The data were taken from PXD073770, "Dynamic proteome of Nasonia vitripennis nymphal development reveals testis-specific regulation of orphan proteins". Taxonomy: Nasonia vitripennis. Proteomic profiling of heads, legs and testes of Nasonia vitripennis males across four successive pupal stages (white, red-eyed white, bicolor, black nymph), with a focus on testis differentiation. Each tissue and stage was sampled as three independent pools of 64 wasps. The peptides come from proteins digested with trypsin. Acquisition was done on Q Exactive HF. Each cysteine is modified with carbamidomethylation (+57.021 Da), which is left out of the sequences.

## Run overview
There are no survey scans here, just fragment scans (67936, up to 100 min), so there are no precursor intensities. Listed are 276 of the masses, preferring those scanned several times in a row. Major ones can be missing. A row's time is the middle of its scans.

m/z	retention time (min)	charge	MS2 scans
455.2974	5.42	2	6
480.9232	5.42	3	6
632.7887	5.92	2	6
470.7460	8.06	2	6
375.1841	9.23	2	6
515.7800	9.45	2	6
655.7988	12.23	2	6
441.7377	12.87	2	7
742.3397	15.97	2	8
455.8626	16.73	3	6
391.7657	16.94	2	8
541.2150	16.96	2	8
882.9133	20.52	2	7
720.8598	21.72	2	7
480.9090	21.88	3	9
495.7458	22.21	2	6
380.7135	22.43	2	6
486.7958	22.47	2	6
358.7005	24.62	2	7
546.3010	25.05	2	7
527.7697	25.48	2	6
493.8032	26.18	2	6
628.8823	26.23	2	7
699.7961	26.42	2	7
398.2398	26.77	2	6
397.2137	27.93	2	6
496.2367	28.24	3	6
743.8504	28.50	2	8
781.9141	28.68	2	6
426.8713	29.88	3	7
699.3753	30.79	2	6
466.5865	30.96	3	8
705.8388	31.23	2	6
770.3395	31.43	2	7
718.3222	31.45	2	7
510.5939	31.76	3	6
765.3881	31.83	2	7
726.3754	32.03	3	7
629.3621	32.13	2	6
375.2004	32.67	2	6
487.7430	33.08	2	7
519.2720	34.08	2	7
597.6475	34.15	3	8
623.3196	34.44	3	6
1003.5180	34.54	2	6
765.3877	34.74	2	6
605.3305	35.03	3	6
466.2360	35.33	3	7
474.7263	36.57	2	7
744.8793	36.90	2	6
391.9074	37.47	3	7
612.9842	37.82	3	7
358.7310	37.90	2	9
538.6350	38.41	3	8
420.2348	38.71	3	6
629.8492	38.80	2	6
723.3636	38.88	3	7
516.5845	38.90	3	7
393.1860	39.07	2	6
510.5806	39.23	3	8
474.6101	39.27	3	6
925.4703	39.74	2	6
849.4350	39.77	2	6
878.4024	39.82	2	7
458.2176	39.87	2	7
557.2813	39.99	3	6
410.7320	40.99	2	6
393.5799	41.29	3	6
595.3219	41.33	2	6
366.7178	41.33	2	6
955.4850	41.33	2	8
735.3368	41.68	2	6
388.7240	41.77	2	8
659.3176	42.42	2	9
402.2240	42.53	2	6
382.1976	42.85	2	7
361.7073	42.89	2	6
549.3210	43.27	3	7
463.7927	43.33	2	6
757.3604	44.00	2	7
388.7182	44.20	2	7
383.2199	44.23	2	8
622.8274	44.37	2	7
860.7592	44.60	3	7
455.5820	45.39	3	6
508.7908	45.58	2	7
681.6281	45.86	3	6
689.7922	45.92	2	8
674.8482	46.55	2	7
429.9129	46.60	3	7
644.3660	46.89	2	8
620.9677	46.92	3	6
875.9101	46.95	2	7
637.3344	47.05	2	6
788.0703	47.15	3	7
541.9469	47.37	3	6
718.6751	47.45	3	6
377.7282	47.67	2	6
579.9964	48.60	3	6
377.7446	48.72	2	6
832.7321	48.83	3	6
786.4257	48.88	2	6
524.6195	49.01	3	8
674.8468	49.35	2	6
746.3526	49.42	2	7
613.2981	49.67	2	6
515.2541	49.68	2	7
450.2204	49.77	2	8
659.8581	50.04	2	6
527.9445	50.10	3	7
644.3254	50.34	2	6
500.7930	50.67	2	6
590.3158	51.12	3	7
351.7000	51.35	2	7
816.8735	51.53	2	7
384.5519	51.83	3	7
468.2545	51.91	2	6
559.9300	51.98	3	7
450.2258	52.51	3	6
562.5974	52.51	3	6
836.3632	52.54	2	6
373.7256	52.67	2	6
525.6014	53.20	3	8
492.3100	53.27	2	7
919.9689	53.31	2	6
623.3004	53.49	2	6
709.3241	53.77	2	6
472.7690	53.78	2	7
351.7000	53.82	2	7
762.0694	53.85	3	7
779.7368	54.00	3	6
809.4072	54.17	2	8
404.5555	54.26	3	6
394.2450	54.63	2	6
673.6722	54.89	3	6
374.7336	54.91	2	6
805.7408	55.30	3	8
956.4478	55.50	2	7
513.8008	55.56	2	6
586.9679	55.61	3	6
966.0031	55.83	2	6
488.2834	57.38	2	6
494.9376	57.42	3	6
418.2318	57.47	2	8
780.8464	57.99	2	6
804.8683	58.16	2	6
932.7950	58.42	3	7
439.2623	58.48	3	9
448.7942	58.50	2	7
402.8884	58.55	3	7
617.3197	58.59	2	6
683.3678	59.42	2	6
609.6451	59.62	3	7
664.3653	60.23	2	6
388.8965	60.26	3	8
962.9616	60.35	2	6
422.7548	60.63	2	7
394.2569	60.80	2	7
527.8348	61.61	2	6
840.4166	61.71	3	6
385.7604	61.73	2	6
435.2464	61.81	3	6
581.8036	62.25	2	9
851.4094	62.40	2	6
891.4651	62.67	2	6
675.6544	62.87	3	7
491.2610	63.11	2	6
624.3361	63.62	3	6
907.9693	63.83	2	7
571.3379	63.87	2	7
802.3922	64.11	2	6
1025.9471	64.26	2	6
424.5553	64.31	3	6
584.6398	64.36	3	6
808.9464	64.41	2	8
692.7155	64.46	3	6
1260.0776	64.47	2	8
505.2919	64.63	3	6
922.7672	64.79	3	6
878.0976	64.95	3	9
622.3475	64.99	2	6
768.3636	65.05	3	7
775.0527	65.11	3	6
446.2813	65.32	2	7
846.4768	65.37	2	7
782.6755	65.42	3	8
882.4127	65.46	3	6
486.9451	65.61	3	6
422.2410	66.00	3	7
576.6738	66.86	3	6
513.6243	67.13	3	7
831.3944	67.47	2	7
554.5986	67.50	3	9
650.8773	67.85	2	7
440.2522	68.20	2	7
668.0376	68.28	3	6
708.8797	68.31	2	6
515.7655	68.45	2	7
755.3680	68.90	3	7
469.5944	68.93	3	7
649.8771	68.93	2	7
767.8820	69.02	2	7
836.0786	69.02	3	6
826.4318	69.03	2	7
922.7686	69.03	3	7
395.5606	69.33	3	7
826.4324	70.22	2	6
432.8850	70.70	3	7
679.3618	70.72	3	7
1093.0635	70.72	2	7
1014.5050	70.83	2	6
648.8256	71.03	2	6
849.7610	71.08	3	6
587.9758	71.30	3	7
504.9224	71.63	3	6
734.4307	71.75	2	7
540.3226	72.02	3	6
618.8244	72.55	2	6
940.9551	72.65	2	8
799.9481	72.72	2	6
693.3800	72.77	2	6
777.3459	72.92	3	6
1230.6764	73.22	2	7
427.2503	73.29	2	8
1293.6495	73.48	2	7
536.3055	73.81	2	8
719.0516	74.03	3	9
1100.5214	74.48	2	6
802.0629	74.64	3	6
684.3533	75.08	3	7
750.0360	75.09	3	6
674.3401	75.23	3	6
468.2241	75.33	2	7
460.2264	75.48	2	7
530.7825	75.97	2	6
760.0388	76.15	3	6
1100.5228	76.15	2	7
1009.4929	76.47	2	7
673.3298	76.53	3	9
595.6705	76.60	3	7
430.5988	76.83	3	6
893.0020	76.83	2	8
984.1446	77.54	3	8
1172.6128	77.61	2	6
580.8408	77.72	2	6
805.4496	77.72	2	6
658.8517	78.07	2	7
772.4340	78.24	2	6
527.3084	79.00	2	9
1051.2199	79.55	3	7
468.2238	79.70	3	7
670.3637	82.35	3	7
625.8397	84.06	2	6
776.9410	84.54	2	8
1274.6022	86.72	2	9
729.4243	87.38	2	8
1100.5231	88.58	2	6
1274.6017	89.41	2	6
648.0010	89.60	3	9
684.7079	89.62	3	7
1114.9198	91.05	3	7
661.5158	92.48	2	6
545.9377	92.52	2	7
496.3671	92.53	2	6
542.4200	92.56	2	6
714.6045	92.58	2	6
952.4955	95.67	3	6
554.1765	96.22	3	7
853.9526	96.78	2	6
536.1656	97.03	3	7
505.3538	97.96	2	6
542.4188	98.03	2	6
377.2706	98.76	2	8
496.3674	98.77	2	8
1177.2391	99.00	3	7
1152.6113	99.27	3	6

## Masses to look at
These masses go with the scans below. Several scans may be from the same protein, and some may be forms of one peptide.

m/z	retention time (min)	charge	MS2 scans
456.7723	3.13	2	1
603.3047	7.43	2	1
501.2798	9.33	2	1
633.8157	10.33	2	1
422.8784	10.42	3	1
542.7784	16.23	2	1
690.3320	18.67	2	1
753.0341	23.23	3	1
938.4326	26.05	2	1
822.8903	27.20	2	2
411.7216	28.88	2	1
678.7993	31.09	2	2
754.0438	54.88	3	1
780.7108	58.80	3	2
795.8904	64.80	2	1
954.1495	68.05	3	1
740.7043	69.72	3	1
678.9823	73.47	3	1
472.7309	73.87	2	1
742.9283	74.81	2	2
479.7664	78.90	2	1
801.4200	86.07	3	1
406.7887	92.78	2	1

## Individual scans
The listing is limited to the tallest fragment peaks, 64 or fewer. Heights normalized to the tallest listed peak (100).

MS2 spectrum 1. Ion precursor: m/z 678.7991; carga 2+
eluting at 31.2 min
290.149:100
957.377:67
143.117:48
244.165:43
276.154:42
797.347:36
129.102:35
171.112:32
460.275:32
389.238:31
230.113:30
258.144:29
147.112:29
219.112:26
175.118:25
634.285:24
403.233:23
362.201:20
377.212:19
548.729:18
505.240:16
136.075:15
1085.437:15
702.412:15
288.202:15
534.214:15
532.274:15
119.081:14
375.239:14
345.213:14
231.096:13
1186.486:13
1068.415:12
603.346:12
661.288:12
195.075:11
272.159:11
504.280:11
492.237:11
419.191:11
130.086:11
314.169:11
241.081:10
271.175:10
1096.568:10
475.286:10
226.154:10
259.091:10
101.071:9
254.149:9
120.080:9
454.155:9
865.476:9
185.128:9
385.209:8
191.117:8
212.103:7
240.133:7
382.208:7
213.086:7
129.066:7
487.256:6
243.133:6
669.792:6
Candidate sequences:
#1 GLTQCYECTPK [0.99]
Protein: SUMO-activating enzyme subunit (A0A7M7PYL7)
Explained peaks: 957.377 y7, 143.117 a2, 244.165 y2, 797.347 y6, 129.102 y1-H2O, 171.112 b2, 147.112 y1, 634.285 y5, 505.240 y4, 136.075 immonium Y, 1085.437 y8, 534.214 y8-H2O++, 345.213 y3, 1186.486 y9, 1068.415 y8-NH3, 272.159 b3, 130.086 y1-NH3, 226.154 y2-H2O, 101.071 immonium Q, 254.149 b3-H2O, 382.208 b4-H2O, 669.792 precursor-H2O++

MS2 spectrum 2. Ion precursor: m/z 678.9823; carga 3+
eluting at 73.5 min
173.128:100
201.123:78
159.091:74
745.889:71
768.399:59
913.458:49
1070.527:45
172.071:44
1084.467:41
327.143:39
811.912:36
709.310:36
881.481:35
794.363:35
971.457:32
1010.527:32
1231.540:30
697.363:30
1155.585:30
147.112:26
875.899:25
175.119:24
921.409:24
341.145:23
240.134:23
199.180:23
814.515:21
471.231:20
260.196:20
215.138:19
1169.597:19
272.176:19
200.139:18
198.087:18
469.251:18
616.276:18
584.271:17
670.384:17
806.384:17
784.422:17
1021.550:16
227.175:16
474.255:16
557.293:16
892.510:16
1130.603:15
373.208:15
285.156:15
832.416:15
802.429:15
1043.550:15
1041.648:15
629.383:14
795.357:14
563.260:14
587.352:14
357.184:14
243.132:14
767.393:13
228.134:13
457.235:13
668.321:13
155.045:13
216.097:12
Candidate sequences:
#1 GNIYGIWFYDKDECVR [0.99]
Protein: mRNA-decapping enzyme C-terminal domain-containing protein (100116777, A0A7M7QXZ6)
Explained peaks: 159.091 immonium W, 172.071 b2, 1084.467 y8, 709.310 y10++, 794.363 y12++, 1231.540 y9, 875.899 y13++, 175.119 y1, 921.409 y7, 616.276 y9++, 584.271 y13+++, 806.384 y6, 285.156 b3, 563.260 y4, 155.045 b2-NH3
Further peaks fit a co-eluting peptide: KLEADINELEIALDHANK, charge 3, m/z 679.36; its peaks: 147.112 y1, 469.251 y4, 557.293 b5, 697.363 y6, 768.399 y7, 784.422 b7, 881.481 y8, 913.458 b8, 1010.527 y9, 1155.585 b10

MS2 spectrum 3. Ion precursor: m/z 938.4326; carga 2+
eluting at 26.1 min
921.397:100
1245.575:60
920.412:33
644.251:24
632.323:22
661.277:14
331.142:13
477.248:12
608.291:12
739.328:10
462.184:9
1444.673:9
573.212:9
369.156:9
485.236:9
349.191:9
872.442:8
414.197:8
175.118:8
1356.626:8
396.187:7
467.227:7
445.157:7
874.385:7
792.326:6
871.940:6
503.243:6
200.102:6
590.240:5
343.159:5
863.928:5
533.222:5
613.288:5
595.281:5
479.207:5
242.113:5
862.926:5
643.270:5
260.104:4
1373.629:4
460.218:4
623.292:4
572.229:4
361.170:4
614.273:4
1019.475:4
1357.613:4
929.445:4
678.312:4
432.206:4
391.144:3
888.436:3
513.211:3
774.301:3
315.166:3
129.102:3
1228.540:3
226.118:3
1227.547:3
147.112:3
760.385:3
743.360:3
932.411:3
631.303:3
Candidate sequences:
#1 STATAAQPEMQQPASTEK [0.90]
Protein: Small ribosomal subunit protein uS9m (A0A7M7LM20)
Explained peaks: 1245.575 y11, 632.323 y6, 1444.673 y13, 485.236 b6-H2O, 414.197 b5-H2O, 503.243 b6, 343.159 b4-H2O, 613.288 b7-H2O, 242.113 b3-H2O, 1373.629 y12, 623.292 y11++, 361.170 b4, 614.273 b7-NH3, 1019.475 y9, 929.445 precursor-H2O++, 678.312 y12-H2O++, 432.206 b5, 888.436 y8, 315.166 internal ATAA, 129.102 y1-H2O, 1228.540 y11-NH3, 147.112 y1, 760.385 y7, 743.360 y7-NH3, 631.303 b7

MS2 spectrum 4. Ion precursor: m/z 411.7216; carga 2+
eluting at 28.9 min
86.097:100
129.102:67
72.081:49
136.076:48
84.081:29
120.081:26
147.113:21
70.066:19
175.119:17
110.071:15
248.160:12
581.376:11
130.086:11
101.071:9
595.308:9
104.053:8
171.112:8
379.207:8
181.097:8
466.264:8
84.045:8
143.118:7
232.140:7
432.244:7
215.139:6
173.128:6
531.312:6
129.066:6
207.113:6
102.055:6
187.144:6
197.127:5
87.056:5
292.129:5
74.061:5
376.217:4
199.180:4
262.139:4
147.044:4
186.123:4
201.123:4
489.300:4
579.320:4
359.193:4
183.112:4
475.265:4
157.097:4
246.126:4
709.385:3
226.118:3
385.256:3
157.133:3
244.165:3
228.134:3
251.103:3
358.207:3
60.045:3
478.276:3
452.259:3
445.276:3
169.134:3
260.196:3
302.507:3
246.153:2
Candidate sequences:
#1 AGVEAFTK [0.98]
Protein: (3R)-3-hydroxyacyl-CoA dehydrogenase (A0A7M7QZZ2)
Explained peaks: 129.102 y1-H2O, 72.081 immonium V, 84.081 immonium K-NH3, 120.081 immonium F, 147.113 y1, 248.160 y2, 130.086 y1-NH3, 101.071 a2, 595.308 y5, 466.264 y4, 84.045 immonium E-H2O, 129.066 b2, 102.055 immonium E, 74.061 immonium T, 228.134 b3

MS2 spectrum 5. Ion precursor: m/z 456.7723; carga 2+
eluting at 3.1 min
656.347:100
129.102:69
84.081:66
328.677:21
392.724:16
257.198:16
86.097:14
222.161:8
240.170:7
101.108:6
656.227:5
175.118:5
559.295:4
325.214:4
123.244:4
Candidate sequences:
#1 KKPGQAGAR [0.99]
Protein: Small ribosomal subunit protein uS9m (A0A7M7LM20)
Explained peaks: 656.347 y7, 84.081 immonium K-NH3, 328.677 y7++, 392.724 y8++, 257.198 b2, 240.170 b2-NH3, 101.108 a1, 175.118 y1, 559.295 y6

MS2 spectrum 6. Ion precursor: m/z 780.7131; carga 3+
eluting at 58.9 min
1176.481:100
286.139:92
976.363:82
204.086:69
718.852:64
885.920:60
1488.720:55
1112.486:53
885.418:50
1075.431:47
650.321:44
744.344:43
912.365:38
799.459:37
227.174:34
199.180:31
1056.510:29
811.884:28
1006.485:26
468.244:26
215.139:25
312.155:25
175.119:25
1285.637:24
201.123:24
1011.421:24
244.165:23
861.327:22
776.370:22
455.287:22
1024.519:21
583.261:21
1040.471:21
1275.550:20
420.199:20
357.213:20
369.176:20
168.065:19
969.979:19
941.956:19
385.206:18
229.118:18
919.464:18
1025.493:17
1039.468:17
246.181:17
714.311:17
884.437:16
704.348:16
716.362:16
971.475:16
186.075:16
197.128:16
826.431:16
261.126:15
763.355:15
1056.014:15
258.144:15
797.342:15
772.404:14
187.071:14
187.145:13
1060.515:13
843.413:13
Candidate sequences:
#1 AAEETADTLEGSEHVPVEIDVK with an M+1 precursor [0.60]
#2 YPGTGMRLGTSSGFHRGSTASGR [0.10]
#3 anything else [0.30]
Different peptides fit this precursor.
Protein: (3R)-3-hydroxyacyl-CoA dehydrogenase (A0A7M7QZZ2), if the peptide is right
Explained peaks, assuming the first: 799.459 y7, 969.979 y18++, 919.464 y17++, 1025.493 y19-H2O++, 246.181 y2, 826.431 y15++

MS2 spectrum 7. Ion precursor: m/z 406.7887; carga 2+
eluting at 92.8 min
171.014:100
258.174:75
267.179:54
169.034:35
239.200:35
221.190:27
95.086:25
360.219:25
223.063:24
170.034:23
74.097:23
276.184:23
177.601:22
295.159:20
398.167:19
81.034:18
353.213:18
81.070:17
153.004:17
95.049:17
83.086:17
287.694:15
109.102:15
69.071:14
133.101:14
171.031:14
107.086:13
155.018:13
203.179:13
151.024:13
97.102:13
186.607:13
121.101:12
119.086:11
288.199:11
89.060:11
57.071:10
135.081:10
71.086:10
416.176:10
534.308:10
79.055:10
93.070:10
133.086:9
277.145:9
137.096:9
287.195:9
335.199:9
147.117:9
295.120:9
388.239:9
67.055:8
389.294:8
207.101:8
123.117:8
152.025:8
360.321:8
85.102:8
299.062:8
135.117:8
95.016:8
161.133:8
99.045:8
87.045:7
Candidate sequences: unidentified

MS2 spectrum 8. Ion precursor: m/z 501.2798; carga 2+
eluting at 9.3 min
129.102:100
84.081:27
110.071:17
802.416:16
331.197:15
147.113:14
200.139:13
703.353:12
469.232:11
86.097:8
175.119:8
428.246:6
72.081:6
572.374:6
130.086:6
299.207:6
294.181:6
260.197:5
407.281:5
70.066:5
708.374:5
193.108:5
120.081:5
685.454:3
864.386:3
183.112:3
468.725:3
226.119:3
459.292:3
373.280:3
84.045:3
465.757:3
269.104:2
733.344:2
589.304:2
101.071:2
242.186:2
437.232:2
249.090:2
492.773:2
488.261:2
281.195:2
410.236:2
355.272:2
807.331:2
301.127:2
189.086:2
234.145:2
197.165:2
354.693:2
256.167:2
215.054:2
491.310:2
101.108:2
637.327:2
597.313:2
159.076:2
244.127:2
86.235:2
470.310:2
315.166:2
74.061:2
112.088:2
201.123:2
Candidate sequences:
#1 AKVNTGHFK [0.99]
Protein: mRNA-decapping enzyme C-terminal domain-containing protein (100116777, A0A7M7QXZ6)
Explained peaks: 129.102 y1-H2O, 84.081 immonium K-NH3, 110.071 immonium H, 802.416 y7, 147.113 y1, 200.139 b2, 703.353 y6, 72.081 immonium V, 130.086 y1-NH3, 299.207 b3, 294.181 y2, 708.374 b7, 120.081 immonium F, 183.112 b2-NH3, 465.757 y8++, 589.304 y5, 492.773 precursor-NH3++, 488.261 y4, 281.195 b3-H2O, 354.693 b7++, 101.108 immonium K, 74.061 immonium T
Further peaks fit a co-eluting peptide: ADKIIKPSK, charge 2, m/z 500.31; its peaks: 234.145 y2, 315.166 b3, 331.197 y3, 459.292 y4, 572.374 y5

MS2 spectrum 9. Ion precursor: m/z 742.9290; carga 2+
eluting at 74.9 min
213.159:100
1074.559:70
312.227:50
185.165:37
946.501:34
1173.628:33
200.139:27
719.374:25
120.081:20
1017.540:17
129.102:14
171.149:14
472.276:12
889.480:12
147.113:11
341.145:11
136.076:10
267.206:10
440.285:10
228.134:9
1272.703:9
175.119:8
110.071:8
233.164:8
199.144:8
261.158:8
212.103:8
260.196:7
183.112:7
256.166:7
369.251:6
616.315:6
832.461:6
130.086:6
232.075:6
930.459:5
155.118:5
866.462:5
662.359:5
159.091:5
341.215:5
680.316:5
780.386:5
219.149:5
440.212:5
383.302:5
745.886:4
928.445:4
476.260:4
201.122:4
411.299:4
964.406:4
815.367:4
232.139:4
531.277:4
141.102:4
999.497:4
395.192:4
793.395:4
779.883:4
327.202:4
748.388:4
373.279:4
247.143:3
Candidate sequences:
#1 VLVVGAGGIGCEILK [0.99]
Protein: SUMO-activating enzyme subunit (A0A7M7PYL7)
Explained peaks: 213.159 b2, 1074.559 y11, 312.227 b3, 185.165 a2, 946.501 y9, 1173.628 y12, 719.374 y6, 1017.540 y10, 129.102 y1-H2O, 171.149 internal VV-CO, 889.480 y8, 147.113 y1, 228.134 internal VGA, 1272.703 y13, 199.144 internal VV, 260.196 y2, 256.166 internal VVG, 369.251 internal LVVG, 832.461 y7, 130.086 y1-NH3, 662.359 y5, 383.302 a4, 411.299 b4, 327.202 internal VVGA, 373.279 y3

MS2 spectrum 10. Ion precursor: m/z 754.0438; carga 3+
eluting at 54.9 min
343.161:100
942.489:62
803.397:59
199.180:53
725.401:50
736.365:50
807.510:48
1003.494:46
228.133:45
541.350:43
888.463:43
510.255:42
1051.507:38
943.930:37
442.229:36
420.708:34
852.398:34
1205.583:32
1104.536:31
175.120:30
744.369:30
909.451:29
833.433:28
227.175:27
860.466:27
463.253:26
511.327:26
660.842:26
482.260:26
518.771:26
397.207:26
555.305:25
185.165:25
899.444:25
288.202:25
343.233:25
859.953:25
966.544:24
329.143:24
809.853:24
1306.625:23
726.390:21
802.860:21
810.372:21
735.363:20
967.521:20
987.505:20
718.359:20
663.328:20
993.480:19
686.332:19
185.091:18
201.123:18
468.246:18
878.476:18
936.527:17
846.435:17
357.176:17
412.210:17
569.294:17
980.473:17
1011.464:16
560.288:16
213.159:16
Candidate sequences:
#1 IIHHHDSITTTDYGINFFK with an M+1 precursor [0.90]
Protein: SUMO-activating enzyme subunit (A0A7M7PYL7)
Explained peaks: 199.180 a2, 725.401 y6, 736.365 b6-H2O iso1, 1003.494 y8, 888.463 y7, 420.708 b7++, 1205.583 y10, 1104.536 y9, 227.175 b2, 518.771 b9-H2O++, 1306.625 y11, 735.363 b6-H2O, 686.332 b12++, 468.246 b8-H2O++, 569.294 b10-H2O++

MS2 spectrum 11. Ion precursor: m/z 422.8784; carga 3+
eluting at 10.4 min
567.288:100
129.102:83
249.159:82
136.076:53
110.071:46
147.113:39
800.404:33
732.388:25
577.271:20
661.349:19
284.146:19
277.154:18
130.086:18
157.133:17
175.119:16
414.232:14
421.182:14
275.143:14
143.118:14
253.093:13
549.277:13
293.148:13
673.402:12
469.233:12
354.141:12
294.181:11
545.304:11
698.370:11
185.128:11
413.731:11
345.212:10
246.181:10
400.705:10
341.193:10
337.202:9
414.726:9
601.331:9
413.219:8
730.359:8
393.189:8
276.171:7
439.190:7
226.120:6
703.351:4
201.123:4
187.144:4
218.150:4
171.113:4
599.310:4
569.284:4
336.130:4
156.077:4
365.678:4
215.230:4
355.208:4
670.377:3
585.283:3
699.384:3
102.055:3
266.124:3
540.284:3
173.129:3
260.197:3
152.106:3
Candidate sequences:
#1 LTDHPYANHAK [0.99]
Protein: Small ribosomal subunit protein uS9m (A0A7M7LM20)
Explained peaks: 129.102 y1-H2O, 136.076 immonium Y, 110.071 immonium H, 147.113 y1, 800.404 y7, 577.271 y10++, 130.086 y1-NH3, 469.233 y8++, 354.141 internal TDH, 400.705 y7++, 703.351 y6, 201.123 y2-NH3, 187.144 a2, 218.150 y2, 336.130 internal TDH-H2O, 355.208 y3, 540.284 y5

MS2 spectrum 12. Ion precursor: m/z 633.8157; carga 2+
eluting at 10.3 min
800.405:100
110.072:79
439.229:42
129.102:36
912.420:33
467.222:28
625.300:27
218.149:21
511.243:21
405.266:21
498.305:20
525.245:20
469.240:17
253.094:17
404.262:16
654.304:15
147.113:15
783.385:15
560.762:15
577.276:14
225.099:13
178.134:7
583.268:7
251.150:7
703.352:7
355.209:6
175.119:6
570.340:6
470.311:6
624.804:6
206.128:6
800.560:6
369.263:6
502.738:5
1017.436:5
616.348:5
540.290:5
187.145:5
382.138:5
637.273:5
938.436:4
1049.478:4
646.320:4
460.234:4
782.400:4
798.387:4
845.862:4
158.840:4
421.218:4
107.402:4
Same neutral mass as scan 11, in a different charge state and at about the same time. The peaks in common include scan 11's y1, y2, y3, y5, y6, y7, y8++ and y10++.
Candidate sequences:
#1 LTDHPYANHAK [0.99]
Protein: Small ribosomal subunit protein uS9m (A0A7M7LM20)
Explained peaks: 800.405 y7, 110.072 immonium H, 439.229 a4, 129.102 y1-H2O, 912.420 b8, 467.222 b4, 625.300 precursor-NH3++, 218.149 y2, 525.245 b9++, 469.240 y8++, 253.094 internal DH, 654.304 internal PYANHA, 147.113 y1, 783.385 y7-NH3, 560.762 b10++, 577.276 y10++, 225.099 internal DH-CO, 703.352 y6, 355.209 y3, 624.804 precursor-H2O++, 540.290 y5, 187.145 a2, 1049.478 b9, 798.387 b7

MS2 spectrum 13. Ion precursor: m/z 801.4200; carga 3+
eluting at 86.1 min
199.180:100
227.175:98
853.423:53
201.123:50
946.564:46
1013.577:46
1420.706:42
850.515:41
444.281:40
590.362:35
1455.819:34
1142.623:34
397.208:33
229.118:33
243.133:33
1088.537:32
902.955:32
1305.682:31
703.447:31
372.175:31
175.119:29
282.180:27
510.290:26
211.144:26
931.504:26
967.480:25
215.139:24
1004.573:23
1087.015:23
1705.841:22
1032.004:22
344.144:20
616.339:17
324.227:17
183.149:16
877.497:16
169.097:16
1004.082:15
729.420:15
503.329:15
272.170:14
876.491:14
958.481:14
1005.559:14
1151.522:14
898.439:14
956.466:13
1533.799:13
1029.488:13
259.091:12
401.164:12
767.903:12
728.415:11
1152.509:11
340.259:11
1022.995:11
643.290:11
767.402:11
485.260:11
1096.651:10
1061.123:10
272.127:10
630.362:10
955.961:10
Candidate sequences:
#1 ILLEEVGDIDYEYFLSSIKR [0.99]
Protein: Small ribosomal subunit protein uS9m (A0A7M7LM20)
Explained peaks: 199.180 a2, 227.175 b2, 853.423 y14++, 201.123 internal LS, 1013.577 y8, 1420.706 y11, 850.515 y7, 590.362 y5, 1142.623 y9, 243.133 internal LE, 1088.537 y18++, 902.955 y15++, 1305.682 y10, 703.447 y6, 372.175 internal LEE, 175.119 y1, 967.480 y16++, 215.139 internal LE-CO, 1705.841 y14, 1032.004 y17++, 503.329 y4, 958.481 y16-H2O++, 1533.799 y12, 259.091 internal EE, 401.164 internal EVGD, 767.903 y12++ iso1, 340.259 b3, 1022.995 y17-H2O++, 767.402 y12++, 485.260 internal LLEE
Further peaks fit a co-eluting peptide: VEDFDWDRPFYPGFWPSLK, charge 3, m/z 801.05; its peaks: 229.118 b2, 344.144 b3, 444.281 y4, 630.362 y5, 931.504 y8

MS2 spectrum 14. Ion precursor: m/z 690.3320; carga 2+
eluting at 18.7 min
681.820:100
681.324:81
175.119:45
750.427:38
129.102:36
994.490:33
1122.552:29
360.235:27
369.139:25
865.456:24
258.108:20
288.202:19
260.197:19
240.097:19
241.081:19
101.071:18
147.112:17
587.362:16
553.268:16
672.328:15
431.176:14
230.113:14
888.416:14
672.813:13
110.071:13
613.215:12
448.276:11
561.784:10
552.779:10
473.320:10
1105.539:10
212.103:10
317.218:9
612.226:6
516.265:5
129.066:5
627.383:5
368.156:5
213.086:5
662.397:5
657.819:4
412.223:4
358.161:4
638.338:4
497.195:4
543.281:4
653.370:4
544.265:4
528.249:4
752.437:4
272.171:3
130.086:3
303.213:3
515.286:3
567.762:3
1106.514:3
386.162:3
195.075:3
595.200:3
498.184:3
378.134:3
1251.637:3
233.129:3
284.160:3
Candidate sequences:
#1 QEQEDYNIGKR [0.99]
Protein: Small ribosomal subunit protein uS9m (A0A7M7LM20)
Explained peaks: 681.820 precursor-NH3++, 681.324 precursor-H2O++, 175.119 y1, 750.427 y6, 994.490 y8, 1122.552 y9, 360.235 y3, 369.139 b3-NH3, 865.456 y7, 258.108 b2, 240.097 b2-H2O, 241.081 b2-NH3, 101.071 a1, 587.362 y5, 553.268 y9-NH3++, 230.113 a2, 613.215 b5-NH3, 561.784 y9++, 552.779 y9-H2O++, 473.320 y4, 1105.539 y9-NH3, 612.226 b5-H2O, 368.156 b3-H2O, 497.195 b4-H2O, 303.213 y2, 386.162 b3, 498.184 b4-NH3

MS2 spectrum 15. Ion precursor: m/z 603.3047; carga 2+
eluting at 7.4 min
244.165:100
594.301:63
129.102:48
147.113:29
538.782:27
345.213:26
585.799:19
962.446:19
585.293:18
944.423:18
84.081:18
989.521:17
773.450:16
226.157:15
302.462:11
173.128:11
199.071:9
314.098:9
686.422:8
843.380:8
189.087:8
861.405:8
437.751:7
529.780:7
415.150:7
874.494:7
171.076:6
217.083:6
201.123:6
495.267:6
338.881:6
Candidate sequences:
#1 ESDTSNKVTPK [0.99]
Protein: mRNA-decapping enzyme C-terminal domain-containing protein (100116777, A0A7M7QXZ6)
Explained peaks: 244.165 y2, 594.301 precursor-H2O++, 129.102 y1-H2O, 147.113 y1, 538.782 y10++, 345.213 y3, 962.446 b9, 944.423 b9-H2O, 84.081 immonium K-NH3, 989.521 y9, 773.450 y7, 226.157 y2-H2O, 173.128 internal VT-CO, 199.071 b2-H2O, 314.098 b3-H2O, 686.422 y6, 843.380 b8-H2O, 189.087 a2, 861.405 b8, 437.751 y8++, 529.780 y10-H2O++, 415.150 b4-H2O, 874.494 y8, 217.083 b2, 201.123 internal VT, 495.267 y9++

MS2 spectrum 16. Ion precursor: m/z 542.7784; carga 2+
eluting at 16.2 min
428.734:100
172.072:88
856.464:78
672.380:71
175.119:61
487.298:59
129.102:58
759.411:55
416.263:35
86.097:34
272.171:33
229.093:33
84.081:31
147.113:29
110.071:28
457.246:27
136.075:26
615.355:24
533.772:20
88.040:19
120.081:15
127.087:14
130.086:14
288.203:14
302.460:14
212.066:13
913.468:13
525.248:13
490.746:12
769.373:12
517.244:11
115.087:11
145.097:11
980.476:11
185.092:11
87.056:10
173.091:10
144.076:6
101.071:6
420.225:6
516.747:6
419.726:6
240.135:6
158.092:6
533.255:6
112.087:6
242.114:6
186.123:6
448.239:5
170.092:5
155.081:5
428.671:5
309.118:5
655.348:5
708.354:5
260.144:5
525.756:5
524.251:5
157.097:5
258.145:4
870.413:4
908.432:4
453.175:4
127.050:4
Candidate sequences:
#1 NGGPSGQAGAIR [0.99]
Protein: Small ribosomal subunit protein uS9m (A0A7M7LM20)
Explained peaks: 428.734 y9++, 172.072 b2, 856.464 y9, 672.380 y7, 175.119 y1, 487.298 y5, 759.411 y8, 416.263 y4, 86.097 immonium L/I, 229.093 b3, 457.246 y10++, 615.355 y6, 533.772 precursor-H2O++, 127.087 internal GP-CO, 288.203 y2, 212.066 b3-NH3, 185.092 internal PS, 87.056 a1, 144.076 a2, 101.071 immonium Q, 420.225 y9-NH3++, 419.726 y9-H2O++, 158.092 y1-NH3, 112.087 immonium R-NH3, 242.114 internal GPS, 448.239 y10-H2O++, 155.081 internal GP, 309.118 b4-NH3, 655.348 y7-NH3, 157.097 internal PS-CO, 453.175 b6-NH3

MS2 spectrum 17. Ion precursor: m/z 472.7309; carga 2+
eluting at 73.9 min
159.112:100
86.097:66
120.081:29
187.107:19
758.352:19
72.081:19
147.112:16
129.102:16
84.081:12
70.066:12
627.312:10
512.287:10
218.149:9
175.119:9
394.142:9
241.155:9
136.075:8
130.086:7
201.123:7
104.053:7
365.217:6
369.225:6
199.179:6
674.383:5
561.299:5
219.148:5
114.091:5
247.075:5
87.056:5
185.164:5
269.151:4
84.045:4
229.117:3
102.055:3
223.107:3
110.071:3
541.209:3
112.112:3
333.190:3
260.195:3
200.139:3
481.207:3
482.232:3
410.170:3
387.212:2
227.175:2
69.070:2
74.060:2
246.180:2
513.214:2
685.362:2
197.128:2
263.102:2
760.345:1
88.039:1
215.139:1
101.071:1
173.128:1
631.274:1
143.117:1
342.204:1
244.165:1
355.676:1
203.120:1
Candidate sequences:
#1 SVMDFFAK [0.99]
Protein: mRNA-decapping enzyme C-terminal domain-containing protein (100116777, A0A7M7QXZ6)
Explained peaks: 159.112 a2, 120.081 immonium F, 187.107 b2, 758.352 y6, 72.081 immonium V, 147.112 y1, 129.102 y1-H2O, 84.081 immonium K-NH3, 627.312 y5, 512.287 y4, 218.149 y2, 394.142 internal MDF, 130.086 y1-NH3, 201.123 y2-NH3, 104.053 immonium M, 365.217 y3, 247.075 internal MD, 541.209 internal MDFF, 200.139 y2-H2O, 481.207 internal DFFA, 410.170 internal DFF, 263.102 internal DF, 88.039 immonium D

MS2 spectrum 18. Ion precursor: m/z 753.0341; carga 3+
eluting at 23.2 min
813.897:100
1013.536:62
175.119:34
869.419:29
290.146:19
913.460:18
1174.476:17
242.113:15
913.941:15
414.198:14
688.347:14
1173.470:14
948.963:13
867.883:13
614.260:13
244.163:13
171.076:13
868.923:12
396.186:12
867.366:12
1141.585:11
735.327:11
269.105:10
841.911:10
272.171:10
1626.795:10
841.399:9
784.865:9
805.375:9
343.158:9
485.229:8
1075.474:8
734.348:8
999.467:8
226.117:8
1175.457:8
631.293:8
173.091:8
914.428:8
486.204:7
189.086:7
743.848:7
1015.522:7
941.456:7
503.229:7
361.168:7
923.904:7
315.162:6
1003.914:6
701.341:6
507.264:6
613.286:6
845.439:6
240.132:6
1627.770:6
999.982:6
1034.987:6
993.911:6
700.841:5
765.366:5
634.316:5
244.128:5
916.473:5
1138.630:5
Against scan 3, the neutral mass is about 381.23 Da heavier. Recurring here: scan 3's b4 and b7. Moved by the same mass, divided by the ion's charge: that scan's y6 to 1013.536 (y9 here), y11 to 1626.795 (y14 here), y11++ to 813.897 (y14++ here).
Candidate sequences:
#1 STATAAQPEMQQPASTEKQPR [0.99]
Protein: Small ribosomal subunit protein uS9m (A0A7M7LM20)
Explained peaks: 813.897 y14++, 1013.536 y9, 175.119 y1, 869.419 y15-NH3++, 913.460 y16++, 242.113 b3-H2O, 414.198 b5-H2O, 948.963 y17++, 171.076 b2-H2O, 868.923 y15-H2O++, 1141.585 y10, 272.171 y2, 1626.795 y14, 805.375 y14-NH3++, 343.158 b4-H2O, 485.229 b6-H2O, 999.467 y18++, 226.117 internal QP, 631.293 b7, 173.091 internal TA, 189.086 b2, 361.168 b4, 315.162 internal ATAA, 701.341 y12++ iso1, 507.264 y9++, 613.286 b7-H2O, 845.439 y7, 1034.987 y19++, 700.841 y12++, 765.366 y13++, 244.128 internal ATA, 916.473 y8

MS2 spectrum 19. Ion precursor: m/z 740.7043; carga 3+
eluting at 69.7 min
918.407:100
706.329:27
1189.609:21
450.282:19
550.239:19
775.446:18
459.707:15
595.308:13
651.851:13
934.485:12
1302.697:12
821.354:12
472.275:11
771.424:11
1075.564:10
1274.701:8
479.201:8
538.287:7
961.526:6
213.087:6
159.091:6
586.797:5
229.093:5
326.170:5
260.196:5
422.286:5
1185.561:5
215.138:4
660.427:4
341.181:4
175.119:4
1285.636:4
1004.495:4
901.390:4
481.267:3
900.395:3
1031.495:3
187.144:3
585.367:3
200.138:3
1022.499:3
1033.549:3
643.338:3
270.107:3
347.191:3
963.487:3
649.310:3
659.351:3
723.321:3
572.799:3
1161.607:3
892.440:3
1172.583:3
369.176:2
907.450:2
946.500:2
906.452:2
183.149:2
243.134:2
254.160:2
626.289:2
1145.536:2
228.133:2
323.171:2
Candidate sequences:
#1 RPPVPLDWNNLPDGVAGCSR [0.99]
Protein: SUMO-activating enzyme subunit (A0A7M7PYL7)
Explained peaks: 918.407 y9, 706.329 y7, 1189.609 b10, 450.282 b4, 550.239 y5, 775.446 b7, 459.707 y9++, 595.308 b10++, 651.851 b11++, 1302.697 b11, 821.354 y8, 1075.564 b9, 1274.701 a11, 479.201 y4, 538.287 b9++, 961.526 b8, 213.087 internal PD, 159.091 immonium W, 586.797 b10-NH3++, 229.093 internal NN, 326.170 internal PLD, 422.286 a4, 175.119 y1, 901.390 y9-NH3, 481.267 b8++, 900.395 y9-H2O, 1031.495 y10, 200.138 internal NL-CO, 643.338 b11-NH3++, 270.107 internal PDG, 649.310 y6, 1161.607 a10, 1172.583 b10-NH3, 369.176 internal PDGV, 254.160 b2, 626.289 internal PLDWN, 1145.536 y11, 228.133 internal NL
Further peaks fit a co-eluting peptide: KVPTM[Oxidation]FASGSYVYGELPDLK, charge 3, m/z 740.04; its peaks: 260.196 y2, 472.275 y4, 771.424 y7, 934.485 y8, 1022.499 b10, 1033.549 y9, 1185.561 b11

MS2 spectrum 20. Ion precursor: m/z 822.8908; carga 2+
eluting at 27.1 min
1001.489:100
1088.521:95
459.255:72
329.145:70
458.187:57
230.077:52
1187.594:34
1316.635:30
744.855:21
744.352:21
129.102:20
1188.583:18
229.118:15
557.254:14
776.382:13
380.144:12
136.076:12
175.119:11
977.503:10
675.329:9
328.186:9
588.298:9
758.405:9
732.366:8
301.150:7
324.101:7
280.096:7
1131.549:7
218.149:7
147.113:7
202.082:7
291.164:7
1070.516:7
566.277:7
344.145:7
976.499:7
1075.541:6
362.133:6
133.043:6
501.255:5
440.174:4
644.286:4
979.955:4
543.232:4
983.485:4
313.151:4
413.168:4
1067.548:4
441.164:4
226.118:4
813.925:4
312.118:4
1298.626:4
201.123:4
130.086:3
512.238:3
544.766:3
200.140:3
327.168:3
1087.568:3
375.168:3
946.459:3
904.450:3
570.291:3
Candidate sequences:
#1 NDVEVSPQTSEPGSAK [0.99]
Protein: SUMO-activating enzyme subunit (A0A7M7PYL7)
Explained peaks: 1001.489 y10, 1088.521 y11, 459.255 y5, 329.145 b3, 458.187 b4, 230.077 b2, 1187.594 y12, 1316.635 y13, 129.102 y1-H2O, 229.118 internal VE, 557.254 b5, 776.382 y8, 675.329 y7, 328.186 internal VEV, 588.298 y6, 301.150 a3, 218.149 y2, 147.113 y1, 202.082 a2, 1070.516 y11-H2O, 344.145 internal DVE, 501.255 y10++, 440.174 b4-H2O, 644.286 b6, 983.485 y10-H2O, 313.151 internal SPQ, 441.164 b4-NH3, 226.118 internal PQ, 312.118 b3-NH3, 1298.626 y13-H2O, 201.123 y2-NH3, 130.086 y1-NH3, 544.766 y11++, 200.140 y2-H2O, 327.168 internal PQT, 570.291 y6-H2O

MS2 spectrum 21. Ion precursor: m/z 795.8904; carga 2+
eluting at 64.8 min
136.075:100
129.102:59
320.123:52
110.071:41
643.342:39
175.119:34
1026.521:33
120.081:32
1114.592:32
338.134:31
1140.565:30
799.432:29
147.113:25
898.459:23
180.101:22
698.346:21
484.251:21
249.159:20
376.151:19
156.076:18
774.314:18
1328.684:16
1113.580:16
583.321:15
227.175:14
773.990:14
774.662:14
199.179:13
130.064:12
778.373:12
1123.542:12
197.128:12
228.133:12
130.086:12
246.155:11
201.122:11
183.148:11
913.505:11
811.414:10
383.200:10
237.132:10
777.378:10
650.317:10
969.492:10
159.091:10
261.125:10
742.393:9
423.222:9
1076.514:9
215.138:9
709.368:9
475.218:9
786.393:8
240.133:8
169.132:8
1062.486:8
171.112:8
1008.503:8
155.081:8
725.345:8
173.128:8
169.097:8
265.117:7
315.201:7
Candidate sequences:
#1 SSYINGASIDVTGGLH [0.99]
Protein: (3R)-3-hydroxyacyl-CoA dehydrogenase (A0A7M7QZZ2)
Explained peaks: 136.075 immonium Y, 320.123 b3-H2O, 110.071 immonium H, 1026.521 y11, 338.134 b3, 1140.565 y12, 898.459 y9, 698.346 y7, 484.251 y5, 156.076 y1, 583.321 y6, 1123.542 y12-NH3, 228.133 internal GGL, 383.200 y4, 969.492 y10, 1008.503 y11-H2O

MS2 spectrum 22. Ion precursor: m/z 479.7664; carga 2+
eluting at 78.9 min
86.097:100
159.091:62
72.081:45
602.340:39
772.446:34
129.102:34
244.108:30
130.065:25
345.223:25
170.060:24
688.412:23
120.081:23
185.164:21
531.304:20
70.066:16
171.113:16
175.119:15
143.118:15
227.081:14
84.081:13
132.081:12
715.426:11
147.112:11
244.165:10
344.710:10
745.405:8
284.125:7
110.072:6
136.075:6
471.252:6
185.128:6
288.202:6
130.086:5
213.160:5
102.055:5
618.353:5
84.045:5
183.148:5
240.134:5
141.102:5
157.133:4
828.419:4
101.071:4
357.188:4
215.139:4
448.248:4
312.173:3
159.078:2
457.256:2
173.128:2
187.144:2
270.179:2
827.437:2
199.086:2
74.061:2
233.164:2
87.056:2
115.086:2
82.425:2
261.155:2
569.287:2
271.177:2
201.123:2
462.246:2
Candidate sequences:
#1 WGIAWGLR [0.99]
Protein: Small ribosomal subunit protein uS9m (A0A7M7LM20)
Explained peaks: 86.097 immonium L/I, 159.091 immonium W, 602.340 y5, 772.446 y7, 244.108 b2, 345.223 y3, 531.304 y4, 171.113 internal GI, 175.119 y1, 143.118 internal GI-CO, 715.426 y6, 471.252 precursor-NH3++, 185.128 internal IA, 288.202 y2, 157.133 internal IA-CO, 357.188 b3, 271.177 y2-NH3

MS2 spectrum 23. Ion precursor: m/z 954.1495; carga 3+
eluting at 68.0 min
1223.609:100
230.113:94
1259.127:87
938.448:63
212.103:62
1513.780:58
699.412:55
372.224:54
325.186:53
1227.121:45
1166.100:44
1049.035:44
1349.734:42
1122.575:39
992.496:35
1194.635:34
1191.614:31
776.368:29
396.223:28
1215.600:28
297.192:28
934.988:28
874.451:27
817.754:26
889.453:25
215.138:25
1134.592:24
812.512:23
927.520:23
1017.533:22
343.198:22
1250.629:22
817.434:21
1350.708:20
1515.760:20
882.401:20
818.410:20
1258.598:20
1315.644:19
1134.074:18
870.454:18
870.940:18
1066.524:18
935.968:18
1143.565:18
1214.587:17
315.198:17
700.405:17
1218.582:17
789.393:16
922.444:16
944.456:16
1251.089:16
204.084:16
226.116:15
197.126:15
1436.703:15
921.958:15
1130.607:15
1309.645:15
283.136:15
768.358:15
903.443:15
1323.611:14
Candidate sequences: no confident match

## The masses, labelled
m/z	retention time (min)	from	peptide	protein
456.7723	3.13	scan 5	KKPGQAGAR	Small ribosomal subunit protein uS9m (A0A7M7LM20)
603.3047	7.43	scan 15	ESDTSNKVTPK	mRNA-decapping enzyme C-terminal domain-containing protein (A0A7M7QXZ6)
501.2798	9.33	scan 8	AKVNTGHFK	mRNA-decapping enzyme C-terminal domain-containing protein (A0A7M7QXZ6)
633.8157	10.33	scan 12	LTDHPYANHAK	Small ribosomal subunit protein uS9m (A0A7M7LM20)
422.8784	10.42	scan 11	LTDHPYANHAK	Small ribosomal subunit protein uS9m (A0A7M7LM20)
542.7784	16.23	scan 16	NGGPSGQAGAIR	Small ribosomal subunit protein uS9m (A0A7M7LM20)
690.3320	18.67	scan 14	QEQEDYNIGKR	Small ribosomal subunit protein uS9m (A0A7M7LM20)
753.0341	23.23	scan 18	STATAAQPEMQQPASTEKQPR	Small ribosomal subunit protein uS9m (A0A7M7LM20)
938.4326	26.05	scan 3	STATAAQPEMQQPASTEK	Small ribosomal subunit protein uS9m (A0A7M7LM20)
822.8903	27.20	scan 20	NDVEVSPQTSEPGSAK	SUMO-activating enzyme subunit (A0A7M7PYL7)
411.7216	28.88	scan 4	AGVEAFTK	(3R)-3-hydroxyacyl-CoA dehydrogenase (A0A7M7QZZ2)
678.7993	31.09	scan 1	GLTQCYECTPK	SUMO-activating enzyme subunit (A0A7M7PYL7)
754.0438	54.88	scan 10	IIHHHDSITTTDYGINFFK with an M+1 precursor	SUMO-activating enzyme subunit (A0A7M7PYL7)
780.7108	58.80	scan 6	AAEETADTLEGSEHVPVEIDVK with an M+1 precursor (uncertain)	(3R)-3-hydroxyacyl-CoA dehydrogenase (A0A7M7QZZ2), if the peptide is right
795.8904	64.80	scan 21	SSYINGASIDVTGGLH	(3R)-3-hydroxyacyl-CoA dehydrogenase (A0A7M7QZZ2)
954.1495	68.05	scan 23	not assigned	-
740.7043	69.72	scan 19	RPPVPLDWNNLPDGVAGCSR	SUMO-activating enzyme subunit (A0A7M7PYL7)
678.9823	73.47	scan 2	GNIYGIWFYDKDECVR	mRNA-decapping enzyme C-terminal domain-containing protein (A0A7M7QXZ6)
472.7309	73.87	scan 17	SVMDFFAK	mRNA-decapping enzyme C-terminal domain-containing protein (A0A7M7QXZ6)
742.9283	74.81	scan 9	VLVVGAGGIGCEILK	SUMO-activating enzyme subunit (A0A7M7PYL7)
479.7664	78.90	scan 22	WGIAWGLR	Small ribosomal subunit protein uS9m (A0A7M7LM20)
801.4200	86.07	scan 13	ILLEEVGDIDYEYFLSSIKR	Small ribosomal subunit protein uS9m (A0A7M7LM20)
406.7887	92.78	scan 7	not assigned	-

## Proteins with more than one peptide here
- Scans 1, 9, 10, 19 and 20: 5 peptides of SUMO-activating enzyme subunit (A0A7M7PYL7). These scans cover residues 22-36, 91-109, 156-166, 279-298 and 580-595 of its 675 residues.
- Scans 2, 8, 15 and 17: 4 peptides of mRNA-decapping enzyme C-terminal domain-containing protein (100116777, A0A7M7QXZ6). These scans cover residues 101-116, 127-137 and 207-223 of its 487 residues.
- Scans 3, 5, 11, 12, 13, 14, 16, 18 and 22: 8 peptides of Small ribosomal subunit protein uS9m (A0A7M7LM20). These scans cover residues 37-57, 79-89, 211-241, 339-358 and 385-393 of its 401 residues.
- Scans 4 and 21: 2 peptides of (3R)-3-hydroxyacyl-CoA dehydrogenase (A0A7M7QZZ2). These scans cover residues 164-171 and 235-250 of its 250 residues. Scan 6 may belong here too.